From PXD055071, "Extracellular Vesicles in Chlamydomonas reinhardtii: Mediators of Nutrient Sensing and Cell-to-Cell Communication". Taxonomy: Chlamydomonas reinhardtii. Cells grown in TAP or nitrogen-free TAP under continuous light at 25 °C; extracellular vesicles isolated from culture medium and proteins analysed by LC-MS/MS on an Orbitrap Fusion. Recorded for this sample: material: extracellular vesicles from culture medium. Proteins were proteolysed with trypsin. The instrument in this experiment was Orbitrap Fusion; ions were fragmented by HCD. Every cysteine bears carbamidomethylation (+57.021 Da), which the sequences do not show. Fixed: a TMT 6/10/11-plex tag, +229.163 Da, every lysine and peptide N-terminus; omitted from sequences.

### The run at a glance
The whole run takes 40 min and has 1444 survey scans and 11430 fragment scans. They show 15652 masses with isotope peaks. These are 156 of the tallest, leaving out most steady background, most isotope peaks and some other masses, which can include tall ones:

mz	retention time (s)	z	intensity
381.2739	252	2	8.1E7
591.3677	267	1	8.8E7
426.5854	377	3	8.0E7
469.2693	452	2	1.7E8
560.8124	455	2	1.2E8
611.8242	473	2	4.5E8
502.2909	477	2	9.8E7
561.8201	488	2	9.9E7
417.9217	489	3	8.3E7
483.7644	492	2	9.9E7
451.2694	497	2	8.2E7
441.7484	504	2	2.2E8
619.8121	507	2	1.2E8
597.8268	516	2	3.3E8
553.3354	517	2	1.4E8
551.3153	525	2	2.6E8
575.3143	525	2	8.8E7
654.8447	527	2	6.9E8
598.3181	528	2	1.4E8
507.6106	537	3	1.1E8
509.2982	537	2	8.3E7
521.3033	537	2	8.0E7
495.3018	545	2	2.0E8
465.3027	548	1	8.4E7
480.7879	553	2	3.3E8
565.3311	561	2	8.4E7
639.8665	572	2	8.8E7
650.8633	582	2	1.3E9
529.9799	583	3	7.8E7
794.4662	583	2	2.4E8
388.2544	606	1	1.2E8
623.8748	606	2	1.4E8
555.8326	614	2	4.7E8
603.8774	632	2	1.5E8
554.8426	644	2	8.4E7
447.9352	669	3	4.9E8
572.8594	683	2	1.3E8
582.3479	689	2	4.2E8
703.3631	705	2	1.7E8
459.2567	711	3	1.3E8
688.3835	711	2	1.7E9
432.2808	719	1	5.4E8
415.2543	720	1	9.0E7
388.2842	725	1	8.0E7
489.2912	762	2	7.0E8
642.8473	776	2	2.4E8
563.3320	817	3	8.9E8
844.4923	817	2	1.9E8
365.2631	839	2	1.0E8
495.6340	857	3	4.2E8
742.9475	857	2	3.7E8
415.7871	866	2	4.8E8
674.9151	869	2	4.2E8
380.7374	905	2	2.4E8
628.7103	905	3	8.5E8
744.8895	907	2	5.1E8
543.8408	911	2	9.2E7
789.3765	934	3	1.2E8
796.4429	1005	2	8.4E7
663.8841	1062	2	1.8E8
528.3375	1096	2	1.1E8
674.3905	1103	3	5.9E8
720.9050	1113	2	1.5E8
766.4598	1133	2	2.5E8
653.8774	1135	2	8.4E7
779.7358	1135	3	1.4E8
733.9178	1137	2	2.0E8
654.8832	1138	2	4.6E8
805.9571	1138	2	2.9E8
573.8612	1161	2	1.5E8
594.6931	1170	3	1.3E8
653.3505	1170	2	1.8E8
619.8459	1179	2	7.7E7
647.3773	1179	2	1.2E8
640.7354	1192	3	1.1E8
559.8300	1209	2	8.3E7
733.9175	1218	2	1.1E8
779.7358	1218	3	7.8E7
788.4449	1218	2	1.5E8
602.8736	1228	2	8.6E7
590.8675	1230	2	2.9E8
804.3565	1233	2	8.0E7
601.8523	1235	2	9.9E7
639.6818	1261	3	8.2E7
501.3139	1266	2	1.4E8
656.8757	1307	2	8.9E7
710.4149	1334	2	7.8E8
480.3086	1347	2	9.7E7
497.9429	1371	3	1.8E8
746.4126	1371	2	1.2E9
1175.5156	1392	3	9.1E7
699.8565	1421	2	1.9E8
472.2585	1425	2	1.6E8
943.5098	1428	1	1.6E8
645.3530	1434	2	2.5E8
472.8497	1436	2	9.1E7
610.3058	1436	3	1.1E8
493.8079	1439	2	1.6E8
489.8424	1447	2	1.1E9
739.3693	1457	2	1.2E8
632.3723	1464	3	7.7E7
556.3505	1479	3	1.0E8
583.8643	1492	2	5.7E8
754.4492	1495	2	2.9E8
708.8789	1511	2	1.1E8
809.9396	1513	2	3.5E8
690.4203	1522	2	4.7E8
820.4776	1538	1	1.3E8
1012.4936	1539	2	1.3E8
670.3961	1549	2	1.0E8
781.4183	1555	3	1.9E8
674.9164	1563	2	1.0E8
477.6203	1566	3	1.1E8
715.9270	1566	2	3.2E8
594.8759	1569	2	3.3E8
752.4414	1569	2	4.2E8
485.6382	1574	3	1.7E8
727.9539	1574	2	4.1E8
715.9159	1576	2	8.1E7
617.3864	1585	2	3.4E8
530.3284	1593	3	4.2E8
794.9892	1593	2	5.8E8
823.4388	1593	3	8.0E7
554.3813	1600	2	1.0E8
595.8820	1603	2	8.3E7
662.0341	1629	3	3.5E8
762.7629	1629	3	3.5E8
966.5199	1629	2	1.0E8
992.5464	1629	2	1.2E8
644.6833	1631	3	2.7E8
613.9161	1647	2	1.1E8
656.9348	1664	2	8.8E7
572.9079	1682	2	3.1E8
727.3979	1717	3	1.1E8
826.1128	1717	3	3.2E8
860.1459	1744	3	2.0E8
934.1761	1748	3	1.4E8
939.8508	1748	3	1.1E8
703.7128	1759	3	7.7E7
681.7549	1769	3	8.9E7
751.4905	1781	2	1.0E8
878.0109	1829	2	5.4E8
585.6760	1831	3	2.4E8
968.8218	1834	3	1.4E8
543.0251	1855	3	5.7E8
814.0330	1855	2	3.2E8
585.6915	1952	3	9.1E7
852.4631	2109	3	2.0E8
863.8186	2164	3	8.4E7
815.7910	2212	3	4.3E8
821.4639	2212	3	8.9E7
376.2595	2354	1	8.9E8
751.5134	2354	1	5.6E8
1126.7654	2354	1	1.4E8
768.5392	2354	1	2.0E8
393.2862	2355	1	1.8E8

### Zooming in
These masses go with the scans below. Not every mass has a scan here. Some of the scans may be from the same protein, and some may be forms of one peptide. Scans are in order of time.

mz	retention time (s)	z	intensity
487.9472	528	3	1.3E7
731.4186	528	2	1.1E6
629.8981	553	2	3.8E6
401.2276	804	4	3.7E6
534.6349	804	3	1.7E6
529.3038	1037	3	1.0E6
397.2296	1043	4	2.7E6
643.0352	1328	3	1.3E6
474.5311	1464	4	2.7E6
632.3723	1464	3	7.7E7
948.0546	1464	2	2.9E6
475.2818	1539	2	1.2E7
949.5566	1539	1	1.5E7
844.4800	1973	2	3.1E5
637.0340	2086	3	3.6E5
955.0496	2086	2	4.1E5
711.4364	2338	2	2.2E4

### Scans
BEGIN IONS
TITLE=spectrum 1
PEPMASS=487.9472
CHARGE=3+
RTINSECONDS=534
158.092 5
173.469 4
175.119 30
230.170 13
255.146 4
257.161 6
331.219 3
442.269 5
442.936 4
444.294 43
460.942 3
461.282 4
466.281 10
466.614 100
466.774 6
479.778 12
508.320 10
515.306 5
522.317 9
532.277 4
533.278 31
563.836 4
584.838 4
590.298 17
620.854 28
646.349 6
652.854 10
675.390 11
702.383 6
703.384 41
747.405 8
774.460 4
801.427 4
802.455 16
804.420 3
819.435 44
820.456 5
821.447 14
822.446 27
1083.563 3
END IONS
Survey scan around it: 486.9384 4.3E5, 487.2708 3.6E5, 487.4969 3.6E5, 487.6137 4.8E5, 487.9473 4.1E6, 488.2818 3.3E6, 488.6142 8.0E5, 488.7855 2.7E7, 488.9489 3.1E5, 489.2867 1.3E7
Top candidate: GLDKGNM[Oxidation]PR
Confidence: good
Close rivals: n/a
Protein: Elongation factor Tu, chloroplastic (CHLRE_12g498600v5, A0A2K3D3E1)
Peak annotations:
158.092: y1-NH3
175.119: y1
230.170: cleaved tag
255.146: y2-NH3
466.614: precursor-CH4SO^3
515.306: b3
522.317: b6^2

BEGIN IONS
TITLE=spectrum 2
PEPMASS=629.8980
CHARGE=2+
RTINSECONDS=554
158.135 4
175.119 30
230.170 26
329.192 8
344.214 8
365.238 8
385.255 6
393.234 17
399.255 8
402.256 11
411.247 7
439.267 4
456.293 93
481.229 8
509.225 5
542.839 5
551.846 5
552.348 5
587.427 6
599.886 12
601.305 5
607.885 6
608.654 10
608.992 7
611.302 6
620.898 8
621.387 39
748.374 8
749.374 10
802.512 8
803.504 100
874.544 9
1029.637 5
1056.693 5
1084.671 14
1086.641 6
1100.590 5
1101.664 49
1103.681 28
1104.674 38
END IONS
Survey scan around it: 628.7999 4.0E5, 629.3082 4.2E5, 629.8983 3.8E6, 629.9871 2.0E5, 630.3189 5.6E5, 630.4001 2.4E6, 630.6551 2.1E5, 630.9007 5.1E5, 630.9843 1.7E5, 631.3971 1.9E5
Top candidate: KTDAPLR
Confidence: fair
Close rivals: n/a
Protein: Elongation factor Tu, chloroplastic (CHLRE_12g498600v5, A0A2K3D3E1), if the peptide is right
Peak annotations:
175.119: y1
230.170: cleaved tag
385.255: y3
439.267: y4-NH3
456.293: y4
542.839: b6^2
587.427: b1
620.898: precursor-H2O^2
621.387: precursor-NH3^2
803.504: b3
874.544: b4
1084.671: b6

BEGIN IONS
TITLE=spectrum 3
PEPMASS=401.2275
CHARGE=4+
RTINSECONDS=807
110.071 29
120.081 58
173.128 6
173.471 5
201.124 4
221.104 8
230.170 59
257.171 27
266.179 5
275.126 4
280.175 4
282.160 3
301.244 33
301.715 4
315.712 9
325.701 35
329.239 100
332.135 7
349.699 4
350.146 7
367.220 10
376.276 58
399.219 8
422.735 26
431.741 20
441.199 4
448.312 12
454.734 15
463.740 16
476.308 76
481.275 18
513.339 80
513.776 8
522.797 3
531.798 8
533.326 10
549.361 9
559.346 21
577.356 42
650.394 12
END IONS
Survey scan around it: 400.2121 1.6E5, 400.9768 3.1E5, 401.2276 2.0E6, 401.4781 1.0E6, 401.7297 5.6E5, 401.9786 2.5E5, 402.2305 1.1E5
Top candidate: VFTVEM[Oxidation]HHK
Confidence: firm
Close rivals: n/a
Protein: Elongation factor Tu, chloroplastic (CHLRE_12g498600v5, A0A2K3D3E1)
Peak annotations:
110.071: H immonium
120.081: F immonium
173.128: int(TV-CO)
201.124: int(TV)
230.170: cleaved tag
257.171: y2^2
275.126: int(HH)
301.244: a1
325.701: y3^2
329.239: b1
367.220: y4-CH4SO^2
376.276: y1
399.219: y4^2
431.741: y5-CH4SO^2
448.312: a2
454.734: y5-H2O^2
463.740: y5^2
476.308: b2
513.339: y2
549.361: a3
559.346: b3-H2O
577.356: b3
650.394: y3

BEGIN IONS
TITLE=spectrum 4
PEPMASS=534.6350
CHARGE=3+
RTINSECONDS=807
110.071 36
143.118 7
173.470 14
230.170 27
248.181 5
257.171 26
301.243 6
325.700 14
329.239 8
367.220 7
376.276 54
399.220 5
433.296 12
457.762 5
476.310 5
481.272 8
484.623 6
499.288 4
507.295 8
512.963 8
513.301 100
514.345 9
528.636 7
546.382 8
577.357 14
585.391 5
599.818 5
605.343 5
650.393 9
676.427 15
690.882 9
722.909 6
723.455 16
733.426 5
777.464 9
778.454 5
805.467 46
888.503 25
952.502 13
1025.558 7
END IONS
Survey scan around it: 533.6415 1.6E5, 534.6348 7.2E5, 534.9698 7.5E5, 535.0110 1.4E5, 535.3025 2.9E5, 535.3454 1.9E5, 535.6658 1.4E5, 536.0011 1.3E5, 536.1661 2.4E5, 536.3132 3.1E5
Same neutral mass as scan 3, at another charge and at about the same time. Shared peaks include that scan's b1, b2, b3, y1, y2^2, y3, y3^2 and y4^2.
Top candidate: VFTVEM[Oxidation]HHK
Confidence: firm
Close rivals: n/a
Protein: Elongation factor Tu, chloroplastic (CHLRE_12g498600v5, A0A2K3D3E1)
Peak annotations:
110.071: H immonium
230.170: cleaved tag
257.171: y2^2
301.243: a1
325.700: y3^2
329.239: b1
367.220: y4-CH4SO^2
376.276: y1
399.220: y4^2
476.310: b2
513.301: precursor-CH4SO^3
528.636: precursor-H2O^3
577.357: b3
650.393: y3
676.427: b4
805.467: b5
888.503: b6-CH4SO
952.502: b6
1025.558: b7-CH4SO

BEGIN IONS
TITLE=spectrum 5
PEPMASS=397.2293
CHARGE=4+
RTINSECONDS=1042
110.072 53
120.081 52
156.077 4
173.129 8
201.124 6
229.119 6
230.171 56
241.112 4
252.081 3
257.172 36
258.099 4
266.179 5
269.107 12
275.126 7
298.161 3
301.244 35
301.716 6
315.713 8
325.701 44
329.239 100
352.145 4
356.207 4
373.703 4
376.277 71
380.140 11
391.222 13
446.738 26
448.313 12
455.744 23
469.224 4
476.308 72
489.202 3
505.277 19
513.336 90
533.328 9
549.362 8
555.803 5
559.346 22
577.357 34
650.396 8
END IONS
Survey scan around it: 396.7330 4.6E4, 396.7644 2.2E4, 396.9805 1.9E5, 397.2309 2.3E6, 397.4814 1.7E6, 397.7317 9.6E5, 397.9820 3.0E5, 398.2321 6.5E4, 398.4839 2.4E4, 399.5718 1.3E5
Relative to scan 3, this peptide measures about 15.99 Da lighter. Shared peaks include scan 3's b1, b2, b3, y1, y2, y2^2, y3 and y3^2. Shifted by that mass, divided by the ion's charge: that scan's y4^2 to 391.222, y5^2 to 455.744.
Top candidate: VFTVEMHHK
Confidence: firm
Close rivals: n/a
Protein: Elongation factor Tu, chloroplastic (CHLRE_12g498600v5, A0A2K3D3E1)
Peak annotations:
110.072: H immonium
120.081: F immonium
173.129: int(TV-CO)
201.124: int(TV)
229.119: int(VE)
230.171: cleaved tag
241.112: int(MH-CO)
257.172: y2^2
269.107: int(MH)
275.126: int(HH)
301.244: a1
325.701: y3^2
329.239: b1
376.277: y1
391.222: y4^2
446.738: y5-H2O^2
448.313: a2
455.744: y5^2
476.308: b2
505.277: y6^2
513.336: y2
549.362: a3
555.803: y7^2
559.346: b3-H2O
577.357: b3
650.396: y3

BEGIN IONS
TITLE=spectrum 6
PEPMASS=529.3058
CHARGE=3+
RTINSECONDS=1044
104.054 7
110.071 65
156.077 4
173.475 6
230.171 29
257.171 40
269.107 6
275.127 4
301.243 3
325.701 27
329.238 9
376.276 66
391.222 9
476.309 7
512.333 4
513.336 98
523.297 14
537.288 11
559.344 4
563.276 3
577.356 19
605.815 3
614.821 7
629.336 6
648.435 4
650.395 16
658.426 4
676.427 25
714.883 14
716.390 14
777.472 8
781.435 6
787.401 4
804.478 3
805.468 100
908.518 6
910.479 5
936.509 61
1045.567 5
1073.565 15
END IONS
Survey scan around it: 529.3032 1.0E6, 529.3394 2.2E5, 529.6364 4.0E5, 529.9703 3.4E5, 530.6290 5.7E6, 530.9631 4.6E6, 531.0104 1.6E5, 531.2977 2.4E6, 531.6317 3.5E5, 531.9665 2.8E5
The same neutral mass as scan 5, in a different charge state and at about the same time. Shared peaks include scan 5's b2, b3, y1, y2, y2^2, y3, y3^2 and y4^2.
Top candidate: VFTVEMHHK
Confidence: good
Close rivals: n/a
Protein: Elongation factor Tu, chloroplastic (CHLRE_12g498600v5, A0A2K3D3E1)
Peak annotations:
104.054: M immonium
110.071: H immonium
230.171: cleaved tag
257.171: y2^2
269.107: int(MH)
275.127: int(HH)
301.243: a1
325.701: y3^2
329.238: b1
376.276: y1
391.222: y4^2
476.309: b2
513.336: y2
523.297: precursor-H2O^3
537.288: b7^2
559.344: b3-H2O
577.356: b3
605.815: b8^2
629.336: y8^2
650.395: y3
676.427: b4
777.472: a5
781.435: y4
805.468: b5
908.518: a6
910.479: y5
936.509: b6
1045.567: a7
1073.565: b7

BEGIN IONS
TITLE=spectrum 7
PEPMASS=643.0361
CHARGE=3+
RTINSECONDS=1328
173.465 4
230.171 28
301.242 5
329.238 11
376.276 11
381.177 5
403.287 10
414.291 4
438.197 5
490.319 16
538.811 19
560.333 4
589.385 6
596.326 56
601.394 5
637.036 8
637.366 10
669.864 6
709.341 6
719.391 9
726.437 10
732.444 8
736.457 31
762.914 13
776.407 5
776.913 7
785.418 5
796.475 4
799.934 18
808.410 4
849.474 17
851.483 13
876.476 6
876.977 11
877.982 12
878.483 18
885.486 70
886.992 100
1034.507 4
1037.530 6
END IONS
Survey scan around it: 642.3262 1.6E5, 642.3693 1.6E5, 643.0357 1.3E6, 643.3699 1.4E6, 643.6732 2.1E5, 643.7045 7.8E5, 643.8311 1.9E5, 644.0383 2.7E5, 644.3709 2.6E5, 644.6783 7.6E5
Top candidate: VGW[Dioxidation]KDDFVNK
Confidence: good
Close rivals: n/a
Protein: Elongation factor Tu, chloroplastic (CHLRE_12g498600v5, A0A2K3D3E1)
Peak annotations:
230.171: cleaved tag
301.242: a1
329.238: b1
376.276: y1
490.319: y2
538.811: b5^2
589.385: y3
596.326: b6^2
637.036: precursor-H2O^3
637.366: precursor-NH3^3
669.864: b7^2
719.391: b8^2
736.457: y4
762.914: y8-NH3^2
776.407: b9^2
776.913: b9^2+i
799.934: y9^2
851.483: y5

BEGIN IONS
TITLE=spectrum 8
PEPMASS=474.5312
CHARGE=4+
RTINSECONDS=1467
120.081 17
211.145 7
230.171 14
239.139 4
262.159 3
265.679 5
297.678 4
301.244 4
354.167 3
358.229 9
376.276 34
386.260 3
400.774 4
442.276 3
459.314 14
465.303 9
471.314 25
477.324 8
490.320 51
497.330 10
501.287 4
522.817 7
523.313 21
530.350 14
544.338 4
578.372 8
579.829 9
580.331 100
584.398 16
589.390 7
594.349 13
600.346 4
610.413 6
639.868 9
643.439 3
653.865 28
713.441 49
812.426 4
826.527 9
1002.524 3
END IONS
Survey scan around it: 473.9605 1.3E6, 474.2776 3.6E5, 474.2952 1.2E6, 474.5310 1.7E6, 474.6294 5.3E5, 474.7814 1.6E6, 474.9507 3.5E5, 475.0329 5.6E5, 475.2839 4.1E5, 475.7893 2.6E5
Compared with scan 7, the neutral mass is about 31.99 Da lighter. Recurring here: that scan's y1, y2 and y3. Moved by the same mass, divided by the ion's charge: scan 7's b5^2 to 522.817, b6^2 to 580.331, b7^2 to 653.865.
Top candidate: VGWKDDFVNK
Confidence: firm
Close rivals: n/a
Protein: Elongation factor Tu, chloroplastic (CHLRE_12g498600v5, A0A2K3D3E1)
Peak annotations:
120.081: F immonium
230.171: cleaved tag
301.244: a1
376.276: y1
386.260: b2
465.303: b4^2
490.320: y2
522.817: b5^2
580.331: b6^2
589.390: y3
653.865: b7^2
Another precursor seems to contribute: QIIELAM[Oxidation]K, 3+, precursor 473.96. Ions: b2 471.314, y2 523.313, b3 584.398, y3 594.349, b4 713.441, b5 826.527

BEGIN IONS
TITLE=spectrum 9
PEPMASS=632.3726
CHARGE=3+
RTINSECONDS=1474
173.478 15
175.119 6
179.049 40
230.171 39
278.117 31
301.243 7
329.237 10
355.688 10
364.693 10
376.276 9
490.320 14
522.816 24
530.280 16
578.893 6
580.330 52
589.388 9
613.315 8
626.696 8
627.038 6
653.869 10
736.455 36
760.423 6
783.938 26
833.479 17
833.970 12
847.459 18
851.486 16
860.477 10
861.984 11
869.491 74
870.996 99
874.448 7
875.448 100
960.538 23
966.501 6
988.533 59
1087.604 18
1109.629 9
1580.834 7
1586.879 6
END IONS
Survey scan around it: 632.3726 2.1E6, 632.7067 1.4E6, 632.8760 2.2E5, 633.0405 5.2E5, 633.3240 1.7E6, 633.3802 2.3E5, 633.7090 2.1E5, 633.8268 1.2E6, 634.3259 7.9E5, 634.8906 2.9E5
The same neutral mass as scan 8, in a different charge state and at about the same time. Recurring here: scan 8's b5^2, b6^2, b7^2, y1, y2 and y3.
Top candidate: VGWKDDFVNK
Confidence: firm
Close rivals: n/a
Protein: Elongation factor Tu, chloroplastic (CHLRE_12g498600v5, A0A2K3D3E1)
Peak annotations:
230.171: cleaved tag
301.243: a1
329.237: b1
376.276: y1
490.320: y2
522.816: b5^2
580.330: b6^2
589.388: y3
626.696: precursor-NH3^3
653.869: b7^2
736.455: y4
760.423: b9^2
783.938: y9^2
833.479: y5-H2O
851.486: y5
966.501: y6

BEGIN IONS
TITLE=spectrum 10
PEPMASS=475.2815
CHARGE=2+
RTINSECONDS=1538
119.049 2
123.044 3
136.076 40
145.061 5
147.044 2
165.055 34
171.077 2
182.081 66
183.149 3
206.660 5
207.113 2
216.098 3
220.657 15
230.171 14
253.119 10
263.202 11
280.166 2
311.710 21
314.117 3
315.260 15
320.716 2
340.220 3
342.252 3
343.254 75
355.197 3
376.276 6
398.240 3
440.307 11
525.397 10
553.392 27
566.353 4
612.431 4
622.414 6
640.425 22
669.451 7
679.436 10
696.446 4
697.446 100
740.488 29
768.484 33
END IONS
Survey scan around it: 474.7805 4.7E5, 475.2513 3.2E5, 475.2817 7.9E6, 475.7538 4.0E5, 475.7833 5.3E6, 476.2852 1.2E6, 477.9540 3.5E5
Top candidate: LPISGAY
Confidence: firm
Close rivals: n/a
Protein: Elongation factor Tu, chloroplastic (CHLRE_12g498600v5, A0A2K3D3E1)
Peak annotations:
136.076: Y immonium
145.061: int(SG)
182.081: y1
216.098: int(SGA)
230.171: cleaved tag
253.119: y2
315.260: a1
343.254: b1
355.197: int(PISG)
440.307: b2
525.397: a3
553.392: b3
612.431: a4
622.414: b4-H2O
640.425: b4
669.451: a5
679.436: b5-H2O
697.446: b5
740.488: a6
768.484: b6

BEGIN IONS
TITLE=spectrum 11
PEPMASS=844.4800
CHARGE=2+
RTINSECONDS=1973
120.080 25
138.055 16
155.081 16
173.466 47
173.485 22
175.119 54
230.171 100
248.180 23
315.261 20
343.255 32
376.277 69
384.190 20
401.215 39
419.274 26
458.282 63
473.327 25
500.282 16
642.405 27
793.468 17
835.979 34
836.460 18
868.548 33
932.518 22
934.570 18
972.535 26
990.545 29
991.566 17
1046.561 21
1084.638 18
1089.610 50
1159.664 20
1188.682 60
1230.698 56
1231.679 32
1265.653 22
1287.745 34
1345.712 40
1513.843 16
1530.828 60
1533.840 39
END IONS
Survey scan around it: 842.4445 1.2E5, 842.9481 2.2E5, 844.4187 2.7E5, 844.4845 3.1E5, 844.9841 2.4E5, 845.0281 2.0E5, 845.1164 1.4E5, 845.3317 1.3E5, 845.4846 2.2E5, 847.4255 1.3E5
Top candidate: LDALNSFVVVPER
Confidence: firm
Close rivals: n/a
Protein: Elongation factor Tu, chloroplastic (CHLRE_12g498600v5, A0A2K3D3E1)
Peak annotations:
120.080: F immonium
175.119: y1
230.171: cleaved tag
315.261: a1
343.255: b1
384.190: y3-NH3
401.215: y3
458.282: b2
500.282: y4
642.405: b4
835.979: precursor-NH3^2
932.518: y8
972.535: b7-H2O
990.545: b7
1046.561: y9
1089.610: b8
1159.664: y10
1188.682: b9
1230.698: y11
1287.745: b10
1345.712: y12
1513.843: b12

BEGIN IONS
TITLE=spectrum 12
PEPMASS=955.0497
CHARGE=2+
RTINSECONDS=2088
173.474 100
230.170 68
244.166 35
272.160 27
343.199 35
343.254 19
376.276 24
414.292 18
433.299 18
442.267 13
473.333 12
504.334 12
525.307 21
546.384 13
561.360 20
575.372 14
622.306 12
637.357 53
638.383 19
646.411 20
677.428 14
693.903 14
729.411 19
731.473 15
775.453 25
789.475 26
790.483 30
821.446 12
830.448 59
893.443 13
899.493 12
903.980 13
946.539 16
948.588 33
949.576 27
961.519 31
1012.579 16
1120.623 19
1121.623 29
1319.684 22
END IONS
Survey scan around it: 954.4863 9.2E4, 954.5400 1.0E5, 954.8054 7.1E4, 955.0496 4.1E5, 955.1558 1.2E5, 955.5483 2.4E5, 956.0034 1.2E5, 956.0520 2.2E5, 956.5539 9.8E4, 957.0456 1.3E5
Top candidate: IAFLDGN[Deamidated]TAVMLGK
Confidence: firm
Close rivals: n/a
Protein: Elongation factor Tu, chloroplastic (CHLRE_12g498600v5, A0A2K3D3E1)
Peak annotations:
230.170: cleaved tag
272.160: int(TAV)
343.254: b1
376.276: y1
414.292: b2
433.299: y2
546.384: y3
561.360: b3
677.428: y4
789.475: b5
946.539: precursor-NH3^2
948.588: y7
961.519: b7
1120.623: y9

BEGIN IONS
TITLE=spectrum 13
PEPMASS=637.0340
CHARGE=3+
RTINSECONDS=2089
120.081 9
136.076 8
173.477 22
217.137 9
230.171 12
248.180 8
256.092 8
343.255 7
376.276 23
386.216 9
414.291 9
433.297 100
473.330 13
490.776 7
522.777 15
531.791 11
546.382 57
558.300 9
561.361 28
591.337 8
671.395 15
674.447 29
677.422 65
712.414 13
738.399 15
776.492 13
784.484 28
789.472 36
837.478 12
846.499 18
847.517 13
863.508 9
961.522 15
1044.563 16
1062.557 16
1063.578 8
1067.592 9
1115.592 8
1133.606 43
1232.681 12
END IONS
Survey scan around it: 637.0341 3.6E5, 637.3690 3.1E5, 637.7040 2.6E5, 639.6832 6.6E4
The same neutral mass as scan 12, at another charge and at about the same time. Shared peaks include scan 12's b2, b3, b5, b7, y1, y2, y3 and y4.
Top candidate: IAFLDGN[Deamidated]TAVMLGK
Confidence: firm
Close rivals: n/a
Protein: Elongation factor Tu, chloroplastic (CHLRE_12g498600v5, A0A2K3D3E1)
Peak annotations:
120.081: F immonium
230.171: cleaved tag
343.255: b1
376.276: y1
414.291: b2
433.297: y2
546.382: y3
561.361: b3
674.447: b4
677.422: y4
776.492: y5
789.472: b5
846.499: b6
961.522: b7
1044.563: b8-H2O
1115.592: b9-H2O
1133.606: b9
1232.681: b10

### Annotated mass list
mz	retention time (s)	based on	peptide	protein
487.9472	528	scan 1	GLDKGNM[Oxidation]PR	Elongation factor Tu, chloroplastic (A0A2K3D3E1)
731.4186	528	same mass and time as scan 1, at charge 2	GLDKGNM[Oxidation]PR	Elongation factor Tu, chloroplastic (A0A2K3D3E1)
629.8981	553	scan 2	KTDAPLR (uncertain)	Elongation factor Tu, chloroplastic (A0A2K3D3E1), if the peptide is right
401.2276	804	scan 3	VFTVEM[Oxidation]HHK	Elongation factor Tu, chloroplastic (A0A2K3D3E1)
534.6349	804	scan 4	VFTVEM[Oxidation]HHK	Elongation factor Tu, chloroplastic (A0A2K3D3E1)
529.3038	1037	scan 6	VFTVEMHHK	Elongation factor Tu, chloroplastic (A0A2K3D3E1)
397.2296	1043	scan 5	VFTVEMHHK	Elongation factor Tu, chloroplastic (A0A2K3D3E1)
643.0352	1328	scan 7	VGW[Dioxidation]KDDFVNK	Elongation factor Tu, chloroplastic (A0A2K3D3E1)
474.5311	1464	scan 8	VGWKDDFVNK	Elongation factor Tu, chloroplastic (A0A2K3D3E1)
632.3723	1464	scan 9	VGWKDDFVNK	Elongation factor Tu, chloroplastic (A0A2K3D3E1)
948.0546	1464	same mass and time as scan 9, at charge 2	VGWKDDFVNK	Elongation factor Tu, chloroplastic (A0A2K3D3E1)
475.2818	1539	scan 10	LPISGAY	Elongation factor Tu, chloroplastic (A0A2K3D3E1)
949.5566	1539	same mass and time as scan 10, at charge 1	LPISGAY	Elongation factor Tu, chloroplastic (A0A2K3D3E1)
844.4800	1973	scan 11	LDALNSFVVVPER	Elongation factor Tu, chloroplastic (A0A2K3D3E1)
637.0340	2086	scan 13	IAFLDGN[Deamidated]TAVMLGK	Elongation factor Tu, chloroplastic (A0A2K3D3E1)
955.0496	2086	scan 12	IAFLDGN[Deamidated]TAVMLGK	Elongation factor Tu, chloroplastic (A0A2K3D3E1)
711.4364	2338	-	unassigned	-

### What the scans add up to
- Scans 1, 3, 4, 5, 6, 7, 8, 9, 10, 11, 12 and 13: 6 peptides of Elongation factor Tu, chloroplastic (CHLRE_12g498600v5, A0A2K3D3E1). These scans cover residues 227-236, 280-292, 300-306, 346-354, 371-379 and 482-495 of its 502 residues. Scan 2 may belong here too.